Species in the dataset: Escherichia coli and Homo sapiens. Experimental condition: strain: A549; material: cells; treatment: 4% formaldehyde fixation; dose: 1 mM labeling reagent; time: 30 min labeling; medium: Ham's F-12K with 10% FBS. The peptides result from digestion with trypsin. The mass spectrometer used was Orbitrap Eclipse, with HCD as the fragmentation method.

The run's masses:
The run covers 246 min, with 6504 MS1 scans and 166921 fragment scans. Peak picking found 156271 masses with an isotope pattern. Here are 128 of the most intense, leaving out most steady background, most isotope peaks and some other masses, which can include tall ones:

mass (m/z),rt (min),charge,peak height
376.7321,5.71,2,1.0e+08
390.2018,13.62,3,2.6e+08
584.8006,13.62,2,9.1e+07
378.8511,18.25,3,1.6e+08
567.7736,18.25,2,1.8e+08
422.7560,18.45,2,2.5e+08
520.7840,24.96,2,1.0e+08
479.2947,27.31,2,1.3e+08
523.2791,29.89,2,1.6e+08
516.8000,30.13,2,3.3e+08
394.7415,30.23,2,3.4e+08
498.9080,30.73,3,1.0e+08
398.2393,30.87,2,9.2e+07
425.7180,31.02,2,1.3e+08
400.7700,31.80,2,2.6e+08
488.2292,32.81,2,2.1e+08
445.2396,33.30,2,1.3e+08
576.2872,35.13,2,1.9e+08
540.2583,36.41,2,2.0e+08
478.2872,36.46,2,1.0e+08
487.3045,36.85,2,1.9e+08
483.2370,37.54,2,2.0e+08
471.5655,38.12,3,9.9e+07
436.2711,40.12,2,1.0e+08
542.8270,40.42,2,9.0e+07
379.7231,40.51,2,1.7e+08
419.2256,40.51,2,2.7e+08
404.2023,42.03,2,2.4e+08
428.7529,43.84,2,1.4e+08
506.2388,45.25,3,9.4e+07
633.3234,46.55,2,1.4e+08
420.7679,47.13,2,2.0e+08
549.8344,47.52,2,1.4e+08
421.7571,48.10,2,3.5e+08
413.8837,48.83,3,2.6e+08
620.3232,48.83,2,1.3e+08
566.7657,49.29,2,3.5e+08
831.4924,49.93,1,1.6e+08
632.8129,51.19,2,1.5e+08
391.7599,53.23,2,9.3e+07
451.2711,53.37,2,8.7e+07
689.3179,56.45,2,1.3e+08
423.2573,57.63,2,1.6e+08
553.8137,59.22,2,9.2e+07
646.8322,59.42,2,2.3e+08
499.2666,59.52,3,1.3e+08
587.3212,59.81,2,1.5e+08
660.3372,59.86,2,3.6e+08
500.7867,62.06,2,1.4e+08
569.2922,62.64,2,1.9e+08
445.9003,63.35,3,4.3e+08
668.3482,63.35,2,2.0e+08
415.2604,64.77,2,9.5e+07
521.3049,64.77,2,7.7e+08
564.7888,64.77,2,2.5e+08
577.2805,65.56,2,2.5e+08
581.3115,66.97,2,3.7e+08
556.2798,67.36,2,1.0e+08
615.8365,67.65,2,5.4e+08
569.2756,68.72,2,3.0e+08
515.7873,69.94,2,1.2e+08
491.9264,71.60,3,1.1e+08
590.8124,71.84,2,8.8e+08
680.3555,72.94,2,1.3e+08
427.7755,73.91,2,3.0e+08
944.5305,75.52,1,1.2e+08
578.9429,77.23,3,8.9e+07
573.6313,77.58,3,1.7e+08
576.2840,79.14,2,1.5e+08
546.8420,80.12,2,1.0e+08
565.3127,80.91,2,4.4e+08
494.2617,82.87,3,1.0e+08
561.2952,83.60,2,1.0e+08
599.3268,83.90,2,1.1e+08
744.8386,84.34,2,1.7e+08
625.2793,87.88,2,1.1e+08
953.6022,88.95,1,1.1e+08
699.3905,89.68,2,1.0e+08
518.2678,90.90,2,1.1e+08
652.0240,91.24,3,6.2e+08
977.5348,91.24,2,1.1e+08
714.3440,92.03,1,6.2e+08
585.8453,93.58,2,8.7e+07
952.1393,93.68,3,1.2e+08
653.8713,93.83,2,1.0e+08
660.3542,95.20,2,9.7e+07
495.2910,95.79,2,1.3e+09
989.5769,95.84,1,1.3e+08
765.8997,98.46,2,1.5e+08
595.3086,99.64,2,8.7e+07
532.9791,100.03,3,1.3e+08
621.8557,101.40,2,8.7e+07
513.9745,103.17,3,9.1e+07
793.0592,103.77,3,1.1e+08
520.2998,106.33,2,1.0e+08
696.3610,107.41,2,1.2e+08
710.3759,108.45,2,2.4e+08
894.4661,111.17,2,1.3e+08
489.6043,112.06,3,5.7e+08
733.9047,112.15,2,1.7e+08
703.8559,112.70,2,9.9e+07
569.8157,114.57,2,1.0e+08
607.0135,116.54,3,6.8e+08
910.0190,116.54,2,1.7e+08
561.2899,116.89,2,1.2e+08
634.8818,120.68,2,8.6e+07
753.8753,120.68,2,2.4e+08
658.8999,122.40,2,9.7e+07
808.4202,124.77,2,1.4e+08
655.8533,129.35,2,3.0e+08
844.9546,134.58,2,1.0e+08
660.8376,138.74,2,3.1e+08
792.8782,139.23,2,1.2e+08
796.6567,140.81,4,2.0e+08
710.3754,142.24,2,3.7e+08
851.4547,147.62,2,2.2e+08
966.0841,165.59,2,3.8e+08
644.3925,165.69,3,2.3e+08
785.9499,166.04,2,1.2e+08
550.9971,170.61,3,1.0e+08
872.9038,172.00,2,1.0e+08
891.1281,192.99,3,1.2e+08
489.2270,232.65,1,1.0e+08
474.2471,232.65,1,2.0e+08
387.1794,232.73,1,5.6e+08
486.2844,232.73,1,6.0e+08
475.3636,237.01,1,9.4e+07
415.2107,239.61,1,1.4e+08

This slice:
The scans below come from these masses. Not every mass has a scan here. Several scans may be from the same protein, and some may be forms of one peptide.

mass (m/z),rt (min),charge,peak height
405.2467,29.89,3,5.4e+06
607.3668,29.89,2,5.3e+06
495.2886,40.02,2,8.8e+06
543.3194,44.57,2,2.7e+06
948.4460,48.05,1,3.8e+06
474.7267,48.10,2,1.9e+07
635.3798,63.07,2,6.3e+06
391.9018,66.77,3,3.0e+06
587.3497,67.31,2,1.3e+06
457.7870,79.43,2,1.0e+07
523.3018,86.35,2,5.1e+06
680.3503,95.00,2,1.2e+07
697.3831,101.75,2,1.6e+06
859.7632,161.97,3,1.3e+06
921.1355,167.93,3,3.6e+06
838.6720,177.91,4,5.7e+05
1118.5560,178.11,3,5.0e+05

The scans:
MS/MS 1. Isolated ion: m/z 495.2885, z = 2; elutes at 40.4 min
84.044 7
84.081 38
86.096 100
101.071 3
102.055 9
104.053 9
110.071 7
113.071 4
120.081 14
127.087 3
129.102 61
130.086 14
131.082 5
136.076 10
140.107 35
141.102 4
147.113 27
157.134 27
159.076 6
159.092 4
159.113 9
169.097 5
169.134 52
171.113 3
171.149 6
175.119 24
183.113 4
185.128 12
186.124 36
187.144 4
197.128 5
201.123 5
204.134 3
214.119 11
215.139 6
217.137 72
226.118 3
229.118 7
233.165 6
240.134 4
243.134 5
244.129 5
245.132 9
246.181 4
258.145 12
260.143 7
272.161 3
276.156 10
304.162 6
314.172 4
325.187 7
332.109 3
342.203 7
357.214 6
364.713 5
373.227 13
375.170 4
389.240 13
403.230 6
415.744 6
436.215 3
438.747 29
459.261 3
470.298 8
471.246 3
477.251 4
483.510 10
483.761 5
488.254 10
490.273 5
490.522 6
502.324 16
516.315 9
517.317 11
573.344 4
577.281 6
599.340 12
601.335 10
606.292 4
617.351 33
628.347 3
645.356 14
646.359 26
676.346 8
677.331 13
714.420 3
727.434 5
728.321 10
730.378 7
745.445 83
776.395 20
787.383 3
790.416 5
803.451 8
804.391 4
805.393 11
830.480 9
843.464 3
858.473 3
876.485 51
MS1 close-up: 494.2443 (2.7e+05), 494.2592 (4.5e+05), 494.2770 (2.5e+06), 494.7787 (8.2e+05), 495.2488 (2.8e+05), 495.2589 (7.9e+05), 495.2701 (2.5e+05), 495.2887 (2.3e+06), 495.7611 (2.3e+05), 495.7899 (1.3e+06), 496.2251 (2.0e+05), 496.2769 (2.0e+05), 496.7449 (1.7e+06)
Call: IMKDILEK (near certain)
Peak annotations:
Imm-E-H2O: 84.044
Imm-K-NH3: 84.081
Imm-L/I: 86.096
Imm-E: 102.055
Imm-M: 104.053
y1-H2O: 129.102
y1-NH3: 130.086
y1: 147.113
internal DI-CO: 201.123
internal LE-CO: 215.139
a2: 217.137
internal DI: 229.118
internal LE: 243.134
internal KD: 244.129
b2: 245.132
y2-H2O: 258.145
internal MK: 260.143
y2: 276.156
internal DIL: 342.203
internal KDI: 357.214
y6-NH3 2+: 364.713
b3: 373.227
internal MKD: 375.170
y3: 389.240
y7 2+: 438.747
internal KDIL: 470.298
internal DILE: 471.246
b4: 488.254
y4: 502.324
a5: 573.344
y5-H2O: 599.340
b5: 601.335
y5: 617.351
b6: 714.420
y6-H2O: 727.434
y6: 745.445
b7: 843.464
y7-H2O: 858.473
y7: 876.485

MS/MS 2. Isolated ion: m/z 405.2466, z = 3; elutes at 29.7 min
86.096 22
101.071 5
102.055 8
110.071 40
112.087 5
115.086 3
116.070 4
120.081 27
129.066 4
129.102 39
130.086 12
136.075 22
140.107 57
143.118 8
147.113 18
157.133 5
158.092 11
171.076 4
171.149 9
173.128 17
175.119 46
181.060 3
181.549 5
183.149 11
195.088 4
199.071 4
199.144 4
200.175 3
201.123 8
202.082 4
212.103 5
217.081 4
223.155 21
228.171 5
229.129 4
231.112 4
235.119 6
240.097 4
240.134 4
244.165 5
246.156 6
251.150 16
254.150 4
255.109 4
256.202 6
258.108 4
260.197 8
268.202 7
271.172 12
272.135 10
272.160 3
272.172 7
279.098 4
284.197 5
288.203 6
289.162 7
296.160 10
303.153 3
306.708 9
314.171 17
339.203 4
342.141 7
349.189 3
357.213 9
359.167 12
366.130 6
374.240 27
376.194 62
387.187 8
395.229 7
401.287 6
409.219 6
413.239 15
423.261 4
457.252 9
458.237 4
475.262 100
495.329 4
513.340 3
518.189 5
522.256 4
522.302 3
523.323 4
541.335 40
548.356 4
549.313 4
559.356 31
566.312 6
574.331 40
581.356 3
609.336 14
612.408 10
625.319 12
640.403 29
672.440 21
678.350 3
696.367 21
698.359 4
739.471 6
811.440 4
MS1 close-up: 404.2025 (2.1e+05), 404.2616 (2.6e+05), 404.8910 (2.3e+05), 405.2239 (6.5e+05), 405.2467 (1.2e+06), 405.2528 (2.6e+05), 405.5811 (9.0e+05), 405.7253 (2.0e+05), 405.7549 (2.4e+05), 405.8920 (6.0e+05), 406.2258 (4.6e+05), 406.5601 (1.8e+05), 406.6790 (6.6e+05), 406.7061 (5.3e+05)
Call: KVEK[+56.0262]VVVSNR (very likely)
Peak annotations:
Imm-E: 102.055
Imm-R-NH3: 112.087
y1-NH3: 158.092
y1: 175.119
a2: 200.175
b2: 228.171
y4-H2O 2+: 229.129
b4 2+: 271.172
y2-NH3: 272.135
y2: 289.162
b3-H2O: 339.203
b3: 357.213
y3-NH3: 359.167
y3: 376.194
internal VEK[+56.0262]-H2O: 395.229
internal VEK[+56.0262]: 413.239
y4-H2O: 457.252
y4-NH3: 458.237
y4: 475.262
a4: 513.340
b4-H2O: 523.323
b4: 541.335
y5: 574.331
a5: 612.408
b5: 640.403
b6: 739.471

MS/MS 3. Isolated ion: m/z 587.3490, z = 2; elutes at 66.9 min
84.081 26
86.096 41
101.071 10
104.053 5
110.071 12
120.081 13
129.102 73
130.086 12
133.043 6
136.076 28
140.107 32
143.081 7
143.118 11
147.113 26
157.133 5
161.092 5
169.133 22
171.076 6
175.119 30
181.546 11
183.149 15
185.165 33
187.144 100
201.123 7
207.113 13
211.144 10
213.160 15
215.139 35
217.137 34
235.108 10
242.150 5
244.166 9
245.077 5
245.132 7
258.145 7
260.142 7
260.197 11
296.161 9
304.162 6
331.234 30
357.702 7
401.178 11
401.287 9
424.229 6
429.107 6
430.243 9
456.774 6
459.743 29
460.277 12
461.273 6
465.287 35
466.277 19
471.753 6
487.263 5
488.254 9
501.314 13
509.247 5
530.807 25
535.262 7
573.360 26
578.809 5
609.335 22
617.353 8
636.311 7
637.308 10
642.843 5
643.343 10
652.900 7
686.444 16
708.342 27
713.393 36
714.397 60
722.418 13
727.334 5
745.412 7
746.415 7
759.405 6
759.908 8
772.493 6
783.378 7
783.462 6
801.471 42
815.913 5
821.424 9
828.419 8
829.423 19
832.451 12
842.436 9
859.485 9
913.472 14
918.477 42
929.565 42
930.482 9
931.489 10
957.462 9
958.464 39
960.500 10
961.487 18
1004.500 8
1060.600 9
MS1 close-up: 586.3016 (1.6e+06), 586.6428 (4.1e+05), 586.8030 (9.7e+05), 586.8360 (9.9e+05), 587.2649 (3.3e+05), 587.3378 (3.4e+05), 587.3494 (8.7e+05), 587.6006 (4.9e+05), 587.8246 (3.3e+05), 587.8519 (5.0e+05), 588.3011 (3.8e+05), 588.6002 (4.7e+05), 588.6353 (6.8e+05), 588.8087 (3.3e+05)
Against scan 1, this peptide measures about 184.12 Da heavier. Recurring here: that scan's b2, b4 and y1. Moved by the same mass: scan 1's y2 to 460.277 (y3 here), y3 to 573.360 (y4 here), y4 to 686.444 (y5 here), y5 to 801.471 (y6 here), y6 to 929.565 (y7 here).
Call: IMKDILEK[+56.0262]K (very likely)
Peak annotations:
Imm-K-NH3: 84.081
Imm-L/I: 86.096
Imm-M: 104.053
y1-H2O: 129.102
y1-NH3: 130.086
y1: 147.113
a2: 217.137
b2: 245.132
y2: 331.234
y7-NH3 2+: 456.774
y3: 460.277
y7 2+: 465.287
b4: 488.254
y8 2+: 530.807
y4: 573.360
y5: 686.444
y6-H2O: 783.462
y6: 801.471
y7: 929.565
y8: 1060.600

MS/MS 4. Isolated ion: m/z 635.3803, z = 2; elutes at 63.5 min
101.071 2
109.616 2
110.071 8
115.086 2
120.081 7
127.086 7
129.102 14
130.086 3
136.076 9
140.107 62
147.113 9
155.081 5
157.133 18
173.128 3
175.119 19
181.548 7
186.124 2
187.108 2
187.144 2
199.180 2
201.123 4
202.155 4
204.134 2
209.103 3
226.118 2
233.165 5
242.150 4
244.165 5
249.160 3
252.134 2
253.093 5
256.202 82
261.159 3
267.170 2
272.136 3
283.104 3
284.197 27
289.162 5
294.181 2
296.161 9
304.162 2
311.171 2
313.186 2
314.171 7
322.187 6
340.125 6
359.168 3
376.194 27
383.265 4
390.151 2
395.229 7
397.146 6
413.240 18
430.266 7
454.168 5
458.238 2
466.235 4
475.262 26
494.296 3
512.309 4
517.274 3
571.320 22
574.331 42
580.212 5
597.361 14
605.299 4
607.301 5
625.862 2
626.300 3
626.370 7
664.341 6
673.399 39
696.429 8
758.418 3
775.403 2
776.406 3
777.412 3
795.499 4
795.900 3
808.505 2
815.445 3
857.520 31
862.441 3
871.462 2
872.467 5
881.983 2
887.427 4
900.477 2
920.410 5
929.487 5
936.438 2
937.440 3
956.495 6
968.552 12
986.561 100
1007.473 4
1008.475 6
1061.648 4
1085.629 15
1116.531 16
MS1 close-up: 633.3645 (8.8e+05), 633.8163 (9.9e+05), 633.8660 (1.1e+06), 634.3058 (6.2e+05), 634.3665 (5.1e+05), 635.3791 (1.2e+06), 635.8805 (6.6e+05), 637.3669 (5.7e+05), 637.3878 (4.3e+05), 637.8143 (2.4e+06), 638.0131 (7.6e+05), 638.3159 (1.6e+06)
Against scan 2, this peptide measures about 56.03 Da heavier. Shared peaks include that scan's y1, y2, y3, y4 and y5. Shifted by that mass: that scan's b2 to 284.197, b3 to 413.240, b4 to 597.361, b5 to 696.429, b6 to 795.499.
Call: K[+56.0262]VEK[+56.0262]VVVSNR (very likely)
Peak annotations:
a1: 157.133
y1: 175.119
internal VS: 187.108
a2: 256.202
b2-NH3: 267.170
y2-NH3: 272.136
b2: 284.197
y2: 289.162
internal EK[+56.0262]-H2O: 296.161
internal EK[+56.0262]: 314.171
y3-NH3: 359.168
y3: 376.194
internal K[+56.0262]VV: 383.265
b3-H2O: 395.229
b3: 413.240
y4-NH3: 458.238
y4: 475.262
internal VEK[+56.0262]V: 512.309
y5: 574.331
b4: 597.361
parent-H2O 2+: 626.370
y6: 673.399
b5: 696.429
b6: 795.499
y7: 857.520
y8-H2O: 968.552
y8: 986.561
y9: 1085.629

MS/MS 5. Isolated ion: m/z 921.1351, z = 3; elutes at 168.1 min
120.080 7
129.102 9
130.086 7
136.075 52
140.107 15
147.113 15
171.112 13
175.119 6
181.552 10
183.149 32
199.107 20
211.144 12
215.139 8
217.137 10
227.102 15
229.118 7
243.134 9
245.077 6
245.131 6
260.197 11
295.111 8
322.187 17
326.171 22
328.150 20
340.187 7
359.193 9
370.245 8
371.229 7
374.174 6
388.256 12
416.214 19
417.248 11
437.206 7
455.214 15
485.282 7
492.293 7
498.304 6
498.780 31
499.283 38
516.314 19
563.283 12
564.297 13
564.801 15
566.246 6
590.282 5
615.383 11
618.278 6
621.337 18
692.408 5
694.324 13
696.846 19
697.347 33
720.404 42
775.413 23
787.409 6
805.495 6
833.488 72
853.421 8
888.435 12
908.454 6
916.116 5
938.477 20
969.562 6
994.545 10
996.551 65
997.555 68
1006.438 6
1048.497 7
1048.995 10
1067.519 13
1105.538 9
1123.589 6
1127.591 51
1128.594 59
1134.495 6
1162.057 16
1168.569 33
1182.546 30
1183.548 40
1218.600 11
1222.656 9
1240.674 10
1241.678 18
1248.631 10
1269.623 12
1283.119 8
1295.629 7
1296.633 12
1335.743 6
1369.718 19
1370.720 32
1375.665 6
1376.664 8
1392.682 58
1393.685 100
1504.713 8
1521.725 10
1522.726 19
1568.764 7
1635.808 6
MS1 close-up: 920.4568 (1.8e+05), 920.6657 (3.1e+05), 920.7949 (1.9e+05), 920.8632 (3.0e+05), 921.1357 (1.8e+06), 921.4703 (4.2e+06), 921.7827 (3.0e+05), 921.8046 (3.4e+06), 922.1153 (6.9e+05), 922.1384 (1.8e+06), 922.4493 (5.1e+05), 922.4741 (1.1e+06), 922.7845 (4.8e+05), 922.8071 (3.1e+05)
Call: K[+56.0262]HGLEVIYMIEPIDEYC[+57.0215]VQQLK (very likely)
Peak annotations:
y1-H2O: 129.102
y1-NH3: 130.086
Imm-Y: 136.075
y1: 147.113
internal GL: 171.112
internal PI-CO: 183.149
internal EP-CO: 199.107
internal PI: 211.144
internal LE-CO: 215.139
internal MI-CO: 217.137
internal EP: 227.102
internal EV: 229.118
internal LE: 243.134
internal DE: 245.077
internal MI: 245.131
y2: 260.197
internal YM: 295.111
b2: 322.187
internal PID: 326.171
internal IEP: 340.187
y3-H2O: 370.245
y3-NH3: 371.229
internal MIE: 374.174
y3: 388.256
b7 2+: 417.248
internal EPID: 455.214
b4: 492.293
y4-H2O: 498.304
b8 2+: 498.780
y4-NH3: 499.283
y4: 516.314
b9 2+: 564.297
b9 2+ 13C: 564.801
y5: 615.383
internal PIDEY: 618.278
b5: 621.337
a6: 692.408
y11 2+: 696.846
b6: 720.404
y6: 775.413
a7: 805.495
b7: 833.488
y7: 938.477
b8: 996.551
b8 13C: 997.555
y8: 1067.519
b9: 1127.591
b9 13C: 1128.594
y9: 1182.546
y9 13C: 1183.548
b10-H2O: 1222.656
b10: 1240.674
y10: 1295.629
y10 13C: 1296.633
b11: 1369.718
y11-NH3: 1375.665
y11-NH3 13C: 1376.664
y11: 1392.682
y12: 1521.725

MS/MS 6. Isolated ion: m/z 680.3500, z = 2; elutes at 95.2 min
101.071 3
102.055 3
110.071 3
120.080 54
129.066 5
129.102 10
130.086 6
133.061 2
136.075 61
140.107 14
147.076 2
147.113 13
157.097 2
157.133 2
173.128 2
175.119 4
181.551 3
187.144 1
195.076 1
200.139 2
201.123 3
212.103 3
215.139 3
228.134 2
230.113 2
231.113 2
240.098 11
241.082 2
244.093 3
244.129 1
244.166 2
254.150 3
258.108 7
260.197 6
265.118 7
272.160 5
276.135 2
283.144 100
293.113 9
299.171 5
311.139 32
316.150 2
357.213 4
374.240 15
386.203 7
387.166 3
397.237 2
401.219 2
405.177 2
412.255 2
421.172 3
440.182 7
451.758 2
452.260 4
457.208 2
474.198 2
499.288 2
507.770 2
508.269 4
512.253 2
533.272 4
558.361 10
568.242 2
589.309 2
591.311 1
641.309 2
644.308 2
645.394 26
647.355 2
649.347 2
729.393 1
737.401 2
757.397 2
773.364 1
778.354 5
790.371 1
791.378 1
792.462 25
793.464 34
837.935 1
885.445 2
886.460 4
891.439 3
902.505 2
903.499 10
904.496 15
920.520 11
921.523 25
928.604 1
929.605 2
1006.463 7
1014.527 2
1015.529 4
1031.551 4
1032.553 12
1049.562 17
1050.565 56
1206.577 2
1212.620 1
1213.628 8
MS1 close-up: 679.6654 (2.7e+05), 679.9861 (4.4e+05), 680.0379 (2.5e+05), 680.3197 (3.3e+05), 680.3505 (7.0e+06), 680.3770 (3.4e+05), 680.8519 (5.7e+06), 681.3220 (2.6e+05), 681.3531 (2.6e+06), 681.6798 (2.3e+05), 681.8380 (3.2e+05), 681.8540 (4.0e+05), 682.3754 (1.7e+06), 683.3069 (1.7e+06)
Call: FYEQFSK[+56.0262]NIK (very likely)
Peak annotations:
Imm-Q: 101.071
Imm-E: 102.055
Imm-F: 120.080
y1-H2O: 129.102
y1-NH3: 130.086
Imm-Y: 136.075
y1: 147.113
internal NI-CO: 200.139
internal NI: 228.134
internal EQ-CO: 230.113
internal EQ-H2O: 240.098
internal SK[+56.0262]-CO: 244.166
internal SK[+56.0262]-H2O: 254.150
internal EQ: 258.108
y2: 260.197
internal YE-CO: 265.118
internal SK[+56.0262]: 272.160
internal QF: 276.135
a2: 283.144
internal YE: 293.113
internal K[+56.0262]N: 299.171
b2: 311.139
y3-NH3: 357.213
y3: 374.240
internal SK[+56.0262]N: 386.203
internal EQF-H2O: 387.166
internal EQF: 405.177
internal K[+56.0262]NI: 412.255
internal YEQ: 421.172
b3: 440.182
y7-H2O 2+: 451.758
internal SK[+56.0262]NI: 499.288
internal FSK[+56.0262]N: 533.272
y4: 558.361
b4: 568.242
y5: 645.394
y6: 792.462
y7-H2O: 902.505
y7-NH3: 903.499
y7: 920.520
y8-H2O: 1031.551
y8: 1049.562
y9: 1212.620

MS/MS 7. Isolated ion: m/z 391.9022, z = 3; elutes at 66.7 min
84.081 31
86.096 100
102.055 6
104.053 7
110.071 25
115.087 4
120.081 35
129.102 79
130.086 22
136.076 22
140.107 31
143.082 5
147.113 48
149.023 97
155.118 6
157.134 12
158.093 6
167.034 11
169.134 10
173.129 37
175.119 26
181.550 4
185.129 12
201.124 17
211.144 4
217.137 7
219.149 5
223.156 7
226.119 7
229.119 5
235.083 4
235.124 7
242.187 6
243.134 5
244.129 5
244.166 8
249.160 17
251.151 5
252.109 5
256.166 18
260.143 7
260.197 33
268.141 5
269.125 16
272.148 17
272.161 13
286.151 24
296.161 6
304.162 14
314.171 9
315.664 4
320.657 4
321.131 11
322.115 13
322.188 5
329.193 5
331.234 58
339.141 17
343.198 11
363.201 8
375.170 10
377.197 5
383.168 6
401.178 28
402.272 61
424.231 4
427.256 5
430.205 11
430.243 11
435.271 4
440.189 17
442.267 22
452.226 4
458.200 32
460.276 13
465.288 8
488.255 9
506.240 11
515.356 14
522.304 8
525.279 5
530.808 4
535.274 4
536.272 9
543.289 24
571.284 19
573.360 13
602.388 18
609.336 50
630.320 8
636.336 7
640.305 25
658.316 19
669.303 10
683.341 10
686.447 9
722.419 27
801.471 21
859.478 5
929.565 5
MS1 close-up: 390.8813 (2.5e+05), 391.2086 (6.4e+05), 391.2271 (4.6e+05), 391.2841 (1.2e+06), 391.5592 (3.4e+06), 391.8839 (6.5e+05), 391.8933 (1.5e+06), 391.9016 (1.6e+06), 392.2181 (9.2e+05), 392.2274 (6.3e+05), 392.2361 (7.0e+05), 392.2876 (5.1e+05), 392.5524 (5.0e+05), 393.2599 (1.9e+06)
The same neutral mass as scan 3, at another charge and at about the same time. The peaks in common include that scan's y2, y3, y4, y5, y6, y7, y7 2+ and y8 2+.
Call: IMKDILEK[+56.0262]K (very likely)
Peak annotations:
Imm-K-NH3: 84.081
Imm-L/I: 86.096
Imm-E: 102.055
Imm-M: 104.053
y1-H2O: 129.102
y1-NH3: 130.086
y1: 147.113
a2: 217.137
y2: 331.234
internal MKD: 375.170
internal LEK[+56.0262]: 427.256
y3-H2O: 442.267
y3: 460.276
y7 2+: 465.288
b4: 488.255
y8 2+: 530.808
y4: 573.360
y5: 686.447
y6: 801.471
y7: 929.565

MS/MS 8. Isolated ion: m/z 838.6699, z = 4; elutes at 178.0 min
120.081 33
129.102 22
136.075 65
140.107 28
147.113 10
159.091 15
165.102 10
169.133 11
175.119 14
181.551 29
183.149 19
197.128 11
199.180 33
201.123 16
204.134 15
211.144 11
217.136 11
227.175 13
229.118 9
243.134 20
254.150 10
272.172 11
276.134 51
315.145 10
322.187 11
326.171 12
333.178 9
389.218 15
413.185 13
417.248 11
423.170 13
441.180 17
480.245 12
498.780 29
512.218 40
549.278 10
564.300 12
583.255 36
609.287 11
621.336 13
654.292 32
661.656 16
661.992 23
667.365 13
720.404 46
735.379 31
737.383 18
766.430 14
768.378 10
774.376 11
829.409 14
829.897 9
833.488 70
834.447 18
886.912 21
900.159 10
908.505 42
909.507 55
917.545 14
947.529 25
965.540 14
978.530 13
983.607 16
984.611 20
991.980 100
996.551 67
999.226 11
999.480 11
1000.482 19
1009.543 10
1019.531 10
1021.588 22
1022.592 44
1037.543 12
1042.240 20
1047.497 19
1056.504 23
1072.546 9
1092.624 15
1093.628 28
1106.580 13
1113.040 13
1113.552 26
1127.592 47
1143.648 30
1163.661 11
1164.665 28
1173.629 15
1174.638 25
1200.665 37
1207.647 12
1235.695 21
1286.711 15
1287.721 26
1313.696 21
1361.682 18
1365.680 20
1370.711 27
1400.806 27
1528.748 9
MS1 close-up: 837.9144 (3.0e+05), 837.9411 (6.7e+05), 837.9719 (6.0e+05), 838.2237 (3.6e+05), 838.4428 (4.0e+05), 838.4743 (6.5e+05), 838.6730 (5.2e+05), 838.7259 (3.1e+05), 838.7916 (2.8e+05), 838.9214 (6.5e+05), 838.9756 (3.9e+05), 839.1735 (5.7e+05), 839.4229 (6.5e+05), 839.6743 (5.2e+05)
Relative to scan 5, the neutral mass is about 590.27 Da heavier. Shared peaks include scan 5's b6, b7, b7 2+, b8, b8 2+, b9, b9 2+ and y1. Shifted by that mass, divided by the ion's charge: scan 5's y3 to 978.530 (y8 here), y4 to 1106.580 (y9 here), y6 to 1365.680 (y11 here), y7 to 1528.748 (y12 here), y11 2+ to 991.980 (y16 2+ here).
Call: K[+56.0262]HGLEVIYMIEPIDEYC[+57.0215]VQQLKEFEGK (very likely)
Peak annotations:
Imm-F: 120.081
y1-H2O: 129.102
Imm-Y: 136.075
y1: 147.113
y2: 204.134
b2: 322.187
internal PID: 326.171
y3: 333.178
b7 2+: 417.248
internal YC[+57.0215]V: 423.170
y4: 480.245
b8 2+: 498.780
b9 2+: 564.300
y5: 609.287
b5: 621.336
y16 3+: 661.656
y16 3+ 13C: 661.992
b6: 720.404
y6: 737.383
b7: 833.488
y14 2+: 886.912
y8: 978.530
y16 2+: 991.980
b8: 996.551
y17-H2O 2+: 1047.497
y17 2+: 1056.504
y9: 1106.580
y18 2+: 1113.040
b9: 1127.592
y11: 1365.680
y12: 1528.748

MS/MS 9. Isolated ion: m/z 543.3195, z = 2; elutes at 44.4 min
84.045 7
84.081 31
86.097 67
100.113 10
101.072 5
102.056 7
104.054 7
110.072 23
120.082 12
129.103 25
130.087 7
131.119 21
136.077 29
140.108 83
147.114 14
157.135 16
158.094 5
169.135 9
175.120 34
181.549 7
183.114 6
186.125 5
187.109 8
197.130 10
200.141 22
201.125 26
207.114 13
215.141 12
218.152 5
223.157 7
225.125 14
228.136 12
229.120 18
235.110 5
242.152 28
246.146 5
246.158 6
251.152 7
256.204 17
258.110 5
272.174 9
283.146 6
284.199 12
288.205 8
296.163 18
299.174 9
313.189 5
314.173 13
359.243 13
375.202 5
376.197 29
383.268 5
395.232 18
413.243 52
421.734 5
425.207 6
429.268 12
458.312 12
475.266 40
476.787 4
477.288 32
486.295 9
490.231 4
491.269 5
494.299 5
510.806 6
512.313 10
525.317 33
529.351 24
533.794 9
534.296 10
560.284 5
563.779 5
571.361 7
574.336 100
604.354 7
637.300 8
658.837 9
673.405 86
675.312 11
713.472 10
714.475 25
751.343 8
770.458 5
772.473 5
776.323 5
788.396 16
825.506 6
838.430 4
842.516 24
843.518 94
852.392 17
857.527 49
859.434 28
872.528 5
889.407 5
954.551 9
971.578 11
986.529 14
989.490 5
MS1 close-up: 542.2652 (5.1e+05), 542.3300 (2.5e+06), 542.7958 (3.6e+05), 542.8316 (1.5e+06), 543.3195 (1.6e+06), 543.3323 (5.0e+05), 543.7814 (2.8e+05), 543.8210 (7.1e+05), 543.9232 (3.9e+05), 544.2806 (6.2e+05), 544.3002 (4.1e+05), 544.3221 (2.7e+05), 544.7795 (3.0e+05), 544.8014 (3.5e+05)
Relative to scan 2, the neutral mass is about 128.09 Da lighter. Recurring here: scan 2's y1, y3, y4 and y5. Shifted by that mass: that scan's b3 to 229.120 (b2 here), b4 to 413.243 (b3 here), b5 to 512.313 (b4 here).
Call: VEK[+56.0262]VVVSNR (very likely)
Peak annotations:
Imm-E-H2O: 84.045
Imm-E: 102.056
y1-NH3: 158.094
y1: 175.120
a2: 201.125
b2: 229.120
y3: 376.197
internal K[+56.0262]VV: 383.268
b3-H2O: 395.232
b3: 413.243
y7 2+: 429.268
y4: 475.266
b4-H2O: 494.299
b4: 512.313
y5: 574.336
y6: 673.405
y7: 857.527

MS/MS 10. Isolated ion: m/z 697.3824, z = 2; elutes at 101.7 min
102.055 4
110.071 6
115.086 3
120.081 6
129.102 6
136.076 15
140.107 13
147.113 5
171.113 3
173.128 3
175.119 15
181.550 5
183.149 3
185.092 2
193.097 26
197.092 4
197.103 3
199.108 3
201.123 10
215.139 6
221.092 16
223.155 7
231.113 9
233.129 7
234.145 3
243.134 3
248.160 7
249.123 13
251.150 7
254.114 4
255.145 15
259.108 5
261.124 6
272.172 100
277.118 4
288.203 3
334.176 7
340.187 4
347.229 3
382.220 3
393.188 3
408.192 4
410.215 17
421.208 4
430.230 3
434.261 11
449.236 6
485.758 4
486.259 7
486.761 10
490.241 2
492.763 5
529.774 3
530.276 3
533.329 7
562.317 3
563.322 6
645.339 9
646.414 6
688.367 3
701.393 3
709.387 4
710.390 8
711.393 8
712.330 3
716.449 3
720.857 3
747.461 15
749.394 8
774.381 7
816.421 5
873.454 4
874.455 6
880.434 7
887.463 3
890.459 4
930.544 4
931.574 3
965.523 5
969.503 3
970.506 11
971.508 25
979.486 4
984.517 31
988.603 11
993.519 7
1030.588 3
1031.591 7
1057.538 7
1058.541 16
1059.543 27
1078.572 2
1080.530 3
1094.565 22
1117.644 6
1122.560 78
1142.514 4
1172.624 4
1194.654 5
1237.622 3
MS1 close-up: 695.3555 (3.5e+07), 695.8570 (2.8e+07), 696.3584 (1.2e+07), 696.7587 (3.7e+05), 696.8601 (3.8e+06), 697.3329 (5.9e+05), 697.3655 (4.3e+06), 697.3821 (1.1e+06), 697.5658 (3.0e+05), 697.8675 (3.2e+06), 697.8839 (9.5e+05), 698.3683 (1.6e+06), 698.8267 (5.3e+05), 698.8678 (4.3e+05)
Call: EFEGK[+56.0262]TLVSVTK (toss-up)
Peak annotations:
a1: 102.055
Imm-F: 120.081
y1-H2O: 129.102
y1: 147.113
y2: 248.160
a2: 249.123
b2-H2O: 259.108
b2: 277.118
y3: 347.229
y4: 434.261
y5: 533.329
y6: 646.414
y7: 747.461
y8: 931.574
y9: 988.603
y10: 1117.644

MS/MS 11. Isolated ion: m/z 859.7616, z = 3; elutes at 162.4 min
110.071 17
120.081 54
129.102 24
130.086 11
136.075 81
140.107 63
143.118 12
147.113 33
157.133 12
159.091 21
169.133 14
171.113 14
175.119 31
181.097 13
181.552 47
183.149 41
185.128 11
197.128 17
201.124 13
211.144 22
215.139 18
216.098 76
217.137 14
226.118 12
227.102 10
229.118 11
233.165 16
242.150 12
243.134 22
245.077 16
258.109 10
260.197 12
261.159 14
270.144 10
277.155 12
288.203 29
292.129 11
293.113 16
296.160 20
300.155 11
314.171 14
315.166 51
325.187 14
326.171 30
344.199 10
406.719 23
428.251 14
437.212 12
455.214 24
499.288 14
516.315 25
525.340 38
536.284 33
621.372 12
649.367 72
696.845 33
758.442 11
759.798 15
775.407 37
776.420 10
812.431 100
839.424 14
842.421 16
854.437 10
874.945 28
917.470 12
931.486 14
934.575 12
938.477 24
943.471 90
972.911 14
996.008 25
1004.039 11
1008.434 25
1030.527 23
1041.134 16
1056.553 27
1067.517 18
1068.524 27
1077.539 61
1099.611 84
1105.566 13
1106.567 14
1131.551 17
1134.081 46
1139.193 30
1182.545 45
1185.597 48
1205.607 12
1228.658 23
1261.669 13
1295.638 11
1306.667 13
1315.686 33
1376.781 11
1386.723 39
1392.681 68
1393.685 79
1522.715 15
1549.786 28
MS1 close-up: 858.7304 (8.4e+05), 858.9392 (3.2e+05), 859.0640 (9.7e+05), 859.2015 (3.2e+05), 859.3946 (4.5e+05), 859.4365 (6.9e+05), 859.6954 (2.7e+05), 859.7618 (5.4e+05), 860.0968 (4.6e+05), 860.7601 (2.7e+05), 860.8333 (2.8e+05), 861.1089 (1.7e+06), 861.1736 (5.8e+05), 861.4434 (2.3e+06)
Against scan 5, this peptide measures about 184.12 Da lighter. Shared peaks include that scan's y4, y6, y7, y8, y9, y10, y11 and y11 2+. Shifted by that mass, divided by the ion's charge: scan 5's b5 to 437.212 (b4 here), b6 to 536.284 (b5 here), b7 to 649.367 (b6 here), b7 2+ to 325.187 (b6 2+ here), b8 to 812.431 (b7 here).
Call: HGLEVIYMIEPIDEYC[+57.0215]VQQLK (near certain)
Peak annotations:
Imm-H: 110.071
y1-H2O: 129.102
y1-NH3: 130.086
Imm-Y: 136.075
y1: 147.113
y2: 260.197
internal GLE: 300.155
b6 2+: 325.187
internal PID: 326.171
b7 2+: 406.719
b4: 437.212
internal EPID: 455.214
y4-NH3: 499.288
y4: 516.315
b5: 536.284
a6: 621.372
b6: 649.367
y11 2+: 696.845
y6: 775.407
b7: 812.431
y7: 938.477
b8: 943.471
b9: 1056.553
y8: 1067.517
y9: 1182.545
b10: 1185.597
y10: 1295.638
y11: 1392.681
y11 13C: 1393.685

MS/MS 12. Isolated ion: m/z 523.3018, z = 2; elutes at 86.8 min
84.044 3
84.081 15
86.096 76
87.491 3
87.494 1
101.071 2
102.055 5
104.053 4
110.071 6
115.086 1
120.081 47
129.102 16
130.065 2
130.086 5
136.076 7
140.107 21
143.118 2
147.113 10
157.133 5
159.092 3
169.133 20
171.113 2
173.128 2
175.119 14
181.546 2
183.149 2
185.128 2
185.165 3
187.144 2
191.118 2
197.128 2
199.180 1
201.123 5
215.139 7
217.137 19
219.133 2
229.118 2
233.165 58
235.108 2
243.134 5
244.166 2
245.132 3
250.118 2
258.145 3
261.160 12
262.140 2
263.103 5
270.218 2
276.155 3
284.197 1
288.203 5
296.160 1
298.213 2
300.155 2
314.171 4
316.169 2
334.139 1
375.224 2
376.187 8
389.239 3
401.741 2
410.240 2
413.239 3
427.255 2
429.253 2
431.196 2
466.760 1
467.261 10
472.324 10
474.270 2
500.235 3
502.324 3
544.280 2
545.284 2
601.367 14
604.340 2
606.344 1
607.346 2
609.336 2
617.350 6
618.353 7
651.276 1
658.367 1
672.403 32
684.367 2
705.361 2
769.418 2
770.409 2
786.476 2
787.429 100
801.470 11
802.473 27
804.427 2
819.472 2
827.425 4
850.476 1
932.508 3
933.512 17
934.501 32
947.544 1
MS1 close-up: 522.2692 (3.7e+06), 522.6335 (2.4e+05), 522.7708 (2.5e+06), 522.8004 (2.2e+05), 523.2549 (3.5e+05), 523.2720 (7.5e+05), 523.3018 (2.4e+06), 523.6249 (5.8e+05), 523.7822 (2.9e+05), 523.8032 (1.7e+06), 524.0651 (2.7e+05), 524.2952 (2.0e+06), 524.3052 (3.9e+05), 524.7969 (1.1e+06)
Compared with scan 1, this peptide measures about 56.03 Da heavier. Recurring here: scan 1's b2, y1, y2, y3, y4 and y5. Moved by the same mass, divided by the ion's charge: scan 1's b3 to 429.253, b4 to 544.280, y6 to 801.470, y7 to 932.508, y7 2+ to 466.760.
Call: IMK[+56.0262]DILEK (likely)
Peak annotations:
Imm-E-H2O: 84.044
Imm-K-NH3: 84.081
Imm-L/I: 86.096
Imm-E: 102.055
Imm-M: 104.053
y1-H2O: 129.102
y1-NH3: 130.086
y1: 147.113
a2: 217.137
b2: 245.132
y2-H2O: 258.145
y2: 276.155
y3: 389.239
b3: 429.253
y7 2+: 466.760
y4: 502.324
b4: 544.280
y5: 617.350
y6: 801.470
y7: 932.508

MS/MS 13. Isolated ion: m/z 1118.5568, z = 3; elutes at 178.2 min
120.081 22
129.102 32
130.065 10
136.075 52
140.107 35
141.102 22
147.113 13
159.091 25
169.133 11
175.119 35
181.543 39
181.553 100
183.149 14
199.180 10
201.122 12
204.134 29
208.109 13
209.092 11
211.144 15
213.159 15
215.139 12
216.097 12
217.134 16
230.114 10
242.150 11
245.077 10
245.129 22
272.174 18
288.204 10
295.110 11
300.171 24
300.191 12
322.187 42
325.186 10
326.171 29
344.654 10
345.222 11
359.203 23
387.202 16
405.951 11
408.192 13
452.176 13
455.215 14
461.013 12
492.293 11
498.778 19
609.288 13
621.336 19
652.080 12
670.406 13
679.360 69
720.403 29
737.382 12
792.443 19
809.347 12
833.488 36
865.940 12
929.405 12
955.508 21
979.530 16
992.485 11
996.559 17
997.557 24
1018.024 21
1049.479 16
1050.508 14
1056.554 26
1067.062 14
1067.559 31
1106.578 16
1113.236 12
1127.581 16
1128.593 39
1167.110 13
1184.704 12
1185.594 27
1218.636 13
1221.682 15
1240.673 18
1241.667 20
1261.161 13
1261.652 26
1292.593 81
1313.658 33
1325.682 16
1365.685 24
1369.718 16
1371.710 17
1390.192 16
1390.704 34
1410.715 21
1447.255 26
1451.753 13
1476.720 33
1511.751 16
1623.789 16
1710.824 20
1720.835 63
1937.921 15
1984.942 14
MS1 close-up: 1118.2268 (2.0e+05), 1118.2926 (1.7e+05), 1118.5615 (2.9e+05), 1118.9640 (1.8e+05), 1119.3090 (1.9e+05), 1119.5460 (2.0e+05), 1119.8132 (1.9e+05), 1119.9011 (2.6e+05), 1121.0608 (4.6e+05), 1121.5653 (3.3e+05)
Call: K[+56.0262]HGLEVIYMIEPIDEYC[+57.0215]VQQLKEFEGK at M+2 (likely)
Peak annotations:
Imm-F: 120.081
y1-H2O: 129.102
Imm-Y: 136.075
y1: 147.113
y2: 204.134
b2: 322.187
internal PID: 326.171
internal IYM: 408.192
internal EPID: 455.215
b4: 492.293
b8 2+: 498.778
y5: 609.288
b5: 621.336
b6: 720.403
y6: 737.382
b7: 833.488
b8-NH3: 979.530
b8: 996.559
b8 13C: 997.557
y9: 1106.578
b9: 1127.581
b9 13C: 1128.593
b10: 1240.673
b10 13C: 1241.667
y11: 1365.685
b11: 1369.718

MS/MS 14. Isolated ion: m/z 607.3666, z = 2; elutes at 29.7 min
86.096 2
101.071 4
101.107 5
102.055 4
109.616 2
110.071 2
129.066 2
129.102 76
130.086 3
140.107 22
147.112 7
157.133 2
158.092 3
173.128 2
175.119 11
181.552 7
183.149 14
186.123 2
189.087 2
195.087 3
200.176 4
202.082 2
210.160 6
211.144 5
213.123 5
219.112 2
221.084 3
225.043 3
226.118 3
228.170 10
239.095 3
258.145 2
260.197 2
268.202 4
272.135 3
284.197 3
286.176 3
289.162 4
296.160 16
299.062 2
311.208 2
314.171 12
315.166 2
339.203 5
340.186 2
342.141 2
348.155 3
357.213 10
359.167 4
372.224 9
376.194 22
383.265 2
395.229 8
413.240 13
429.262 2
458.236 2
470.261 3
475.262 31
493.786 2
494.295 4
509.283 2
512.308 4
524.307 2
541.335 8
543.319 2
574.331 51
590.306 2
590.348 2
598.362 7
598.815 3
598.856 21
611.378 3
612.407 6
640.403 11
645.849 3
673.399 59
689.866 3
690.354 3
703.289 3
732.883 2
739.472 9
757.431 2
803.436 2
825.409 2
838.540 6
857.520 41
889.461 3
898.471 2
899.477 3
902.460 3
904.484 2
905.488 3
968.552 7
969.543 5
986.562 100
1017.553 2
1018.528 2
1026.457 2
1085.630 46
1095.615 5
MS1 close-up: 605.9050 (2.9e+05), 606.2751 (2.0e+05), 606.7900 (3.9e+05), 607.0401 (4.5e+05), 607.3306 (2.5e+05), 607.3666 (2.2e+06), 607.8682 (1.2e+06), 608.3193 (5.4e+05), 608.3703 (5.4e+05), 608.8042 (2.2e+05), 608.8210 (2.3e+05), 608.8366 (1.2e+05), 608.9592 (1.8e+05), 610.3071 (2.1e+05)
The same neutral mass as scan 2, at another charge and at about the same time. Shared peaks include that scan's b4, b5, b6, y1, y2, y3, y4 and y5.
Call: KVEK[+56.0262]VVVSNR (very likely)
Peak annotations:
a1: 101.107
Imm-E: 102.055
y1-NH3: 158.092
y1: 175.119
a2: 200.176
internal SN: 202.082
b2-H2O: 210.160
b2-NH3: 211.144
b2: 228.170
y2-NH3: 272.135
internal K[+56.0262]V: 284.197
internal VVS: 286.176
y2: 289.162
internal EK[+56.0262]-H2O: 296.160
internal EK[+56.0262]: 314.171
b3-H2O: 339.203
b3-NH3: 340.186
b3: 357.213
y3-NH3: 359.167
y3: 376.194
internal K[+56.0262]VV: 383.265
internal VEK[+56.0262]-H2O: 395.229
internal VEK[+56.0262]: 413.240
y7 2+: 429.262
y4-NH3: 458.236
y4: 475.262
y8 2+: 493.786
internal VEK[+56.0262]V: 512.308
b4-NH3: 524.307
b4: 541.335
y9 2+: 543.319
y5: 574.331
parent-H2O 2+: 598.362
parent-NH3 2+: 598.856
a5: 612.407
b5: 640.403
y6: 673.399
b6: 739.472
b7: 838.540
y7: 857.520
y8-H2O: 968.552
y8-NH3: 969.543
y8: 986.562
y9: 1085.630

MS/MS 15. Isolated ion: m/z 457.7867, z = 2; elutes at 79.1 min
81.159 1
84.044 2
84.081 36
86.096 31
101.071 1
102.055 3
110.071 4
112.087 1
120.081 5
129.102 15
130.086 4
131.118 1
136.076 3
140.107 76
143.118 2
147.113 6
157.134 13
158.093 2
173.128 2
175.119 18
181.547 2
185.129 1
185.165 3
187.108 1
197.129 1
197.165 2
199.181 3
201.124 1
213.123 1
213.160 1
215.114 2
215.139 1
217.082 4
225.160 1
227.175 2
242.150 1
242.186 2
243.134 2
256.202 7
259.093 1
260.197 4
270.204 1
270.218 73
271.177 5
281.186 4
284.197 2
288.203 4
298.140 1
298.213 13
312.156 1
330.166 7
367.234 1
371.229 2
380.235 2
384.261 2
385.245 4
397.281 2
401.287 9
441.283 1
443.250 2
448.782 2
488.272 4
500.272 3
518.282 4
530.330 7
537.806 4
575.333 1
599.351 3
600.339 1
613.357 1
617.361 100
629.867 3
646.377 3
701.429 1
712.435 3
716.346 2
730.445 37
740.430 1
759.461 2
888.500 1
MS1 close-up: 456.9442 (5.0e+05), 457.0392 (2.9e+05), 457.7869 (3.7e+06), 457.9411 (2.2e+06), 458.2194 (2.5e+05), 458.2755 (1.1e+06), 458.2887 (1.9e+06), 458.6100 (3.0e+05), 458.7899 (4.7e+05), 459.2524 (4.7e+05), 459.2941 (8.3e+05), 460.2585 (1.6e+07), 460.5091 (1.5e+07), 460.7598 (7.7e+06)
Call: K[+56.0262]LSELLR (very likely) / [+56.0262]-KLSELLR (long shot)
Peak annotations for the first candidate:
Imm-E-H2O: 84.044
Imm-L/I: 86.096
Imm-E: 102.055
Imm-R-NH3: 112.087
a1: 157.134
y1-NH3: 158.093
internal LS-CO: 173.128
y1: 175.119
internal LL-CO: 199.181
internal LS: 201.124
internal EL-CO: 215.139
internal SE: 217.082
internal LL: 227.175
internal EL: 243.134
a2: 270.218
y2-NH3: 271.177
b2-NH3: 281.186
y2: 288.203
b2: 298.213
internal LSE-H2O: 312.156
internal LSE: 330.166
b3-H2O: 367.234
y3-NH3: 384.261
b3: 385.245
y3: 401.287
internal LSEL: 443.250
parent-H2O 2+: 448.782
y4: 530.330
y5-H2O: 599.351
y5-NH3: 600.339
y5: 617.361
y6-H2O: 712.435
y6: 730.445

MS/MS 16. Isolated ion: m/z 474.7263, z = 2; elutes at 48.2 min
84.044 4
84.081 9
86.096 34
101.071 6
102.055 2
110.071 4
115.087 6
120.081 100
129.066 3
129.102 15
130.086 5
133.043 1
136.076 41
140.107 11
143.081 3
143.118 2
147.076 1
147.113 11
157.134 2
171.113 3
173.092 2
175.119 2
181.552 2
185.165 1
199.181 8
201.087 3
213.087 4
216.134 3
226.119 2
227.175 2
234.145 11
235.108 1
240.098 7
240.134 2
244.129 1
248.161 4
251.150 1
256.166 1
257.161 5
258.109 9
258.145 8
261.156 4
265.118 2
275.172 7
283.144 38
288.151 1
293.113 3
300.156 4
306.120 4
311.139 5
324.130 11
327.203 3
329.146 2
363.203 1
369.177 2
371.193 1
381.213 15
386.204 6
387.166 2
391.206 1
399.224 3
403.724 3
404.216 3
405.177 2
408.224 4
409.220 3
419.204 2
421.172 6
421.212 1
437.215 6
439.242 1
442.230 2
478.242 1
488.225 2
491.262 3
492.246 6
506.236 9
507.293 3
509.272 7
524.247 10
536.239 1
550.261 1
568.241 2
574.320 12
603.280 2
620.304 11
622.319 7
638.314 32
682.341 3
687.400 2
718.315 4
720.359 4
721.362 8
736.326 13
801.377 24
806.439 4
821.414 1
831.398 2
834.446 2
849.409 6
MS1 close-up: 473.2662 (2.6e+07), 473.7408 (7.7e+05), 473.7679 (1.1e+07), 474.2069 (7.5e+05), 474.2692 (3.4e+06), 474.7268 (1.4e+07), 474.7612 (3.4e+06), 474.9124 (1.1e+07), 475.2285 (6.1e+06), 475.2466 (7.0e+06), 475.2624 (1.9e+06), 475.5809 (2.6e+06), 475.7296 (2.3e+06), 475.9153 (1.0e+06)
Against scan 6, this peptide measures about 411.25 Da lighter. Shared peaks include that scan's b2, b4 and y1. Shifted by that mass: that scan's y5 to 234.145 (y2 here), y6 to 381.213 (y3 here), y7 to 509.272 (y4 here), y8 to 638.314 (y5 here), y9 to 801.377 (y6 here).
Call: FYEQFSK (near certain)
Peak annotations:
Imm-E-H2O: 84.044
Imm-K-NH3: 84.081
Imm-Q: 101.071
Imm-E: 102.055
Imm-F: 120.081
y1-H2O: 129.102
y1-NH3: 130.086
Imm-Y: 136.076
y1: 147.113
y2-H2O: 216.134
y2: 234.145
internal FS: 235.108
internal EQ-H2O: 240.098
internal EQ: 258.109
internal YE-CO: 265.118
a2: 283.144
internal YE: 293.113
b2: 311.139
y3-H2O: 363.203
y3: 381.213
internal EQF-H2O: 387.166
internal EQF: 405.177
internal YEQ: 421.172
y4-H2O: 491.262
y4-NH3: 492.246
y4: 509.272
b4: 568.241
y5-H2O: 620.304
y5: 638.314
y6: 801.377

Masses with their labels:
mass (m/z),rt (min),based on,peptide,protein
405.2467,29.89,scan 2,KVEK[+56.0262]VVVSNR,HSP90AA1
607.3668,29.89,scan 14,KVEK[+56.0262]VVVSNR,HSP90AA1
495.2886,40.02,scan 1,IMKDILEK,HSP90AA1
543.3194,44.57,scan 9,VEK[+56.0262]VVVSNR,HSP90AA1
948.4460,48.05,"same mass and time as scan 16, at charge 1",FYEQFSK,HSP90AA1
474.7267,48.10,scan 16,FYEQFSK,HSP90AA1
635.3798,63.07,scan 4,K[+56.0262]VEK[+56.0262]VVVSNR,HSP90AA1
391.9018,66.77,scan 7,IMKDILEK[+56.0262]K,HSP90AA1
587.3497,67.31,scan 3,IMKDILEK[+56.0262]K,HSP90AA1
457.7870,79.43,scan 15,K[+56.0262]LSELLR (site uncertain),HSP90AA1
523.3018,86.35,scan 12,IMK[+56.0262]DILEK (uncertain),"HSP90AA1, if the peptide is right"
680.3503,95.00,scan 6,FYEQFSK[+56.0262]NIK,HSP90AA1
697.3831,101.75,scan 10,EFEGK[+56.0262]TLVSVTK (only a guess),"HSP90AA1 (or a close relative), if the peptide is right"
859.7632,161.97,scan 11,HGLEVIYMIEPIDEYC[+57.0215]VQQLK,HSP90AA1
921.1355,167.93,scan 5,K[+56.0262]HGLEVIYMIEPIDEYC[+57.0215]VQQLK,HSP90AA1
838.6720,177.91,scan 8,K[+56.0262]HGLEVIYMIEPIDEYC[+57.0215]VQQLKEFEGK,HSP90AA1
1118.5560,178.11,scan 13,K[+56.0262]HGLEVIYMIEPIDEYC[+57.0215]VQQLKEFEGK at M+2 (uncertain),"HSP90AA1, if the peptide is right"

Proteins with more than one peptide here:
- Scans 1, 2, 3, 4, 5, 6, 7, 8, 9, 11, 14, 15 and 16: 10 peptides of Heat shock protein HSP 90-alpha (HSP90AA1, P07900). These scans cover residues 437-446, 458-464, 513-539 and 574-591 of its 732 residues. Scans 10, 12 and 13 may belong here too.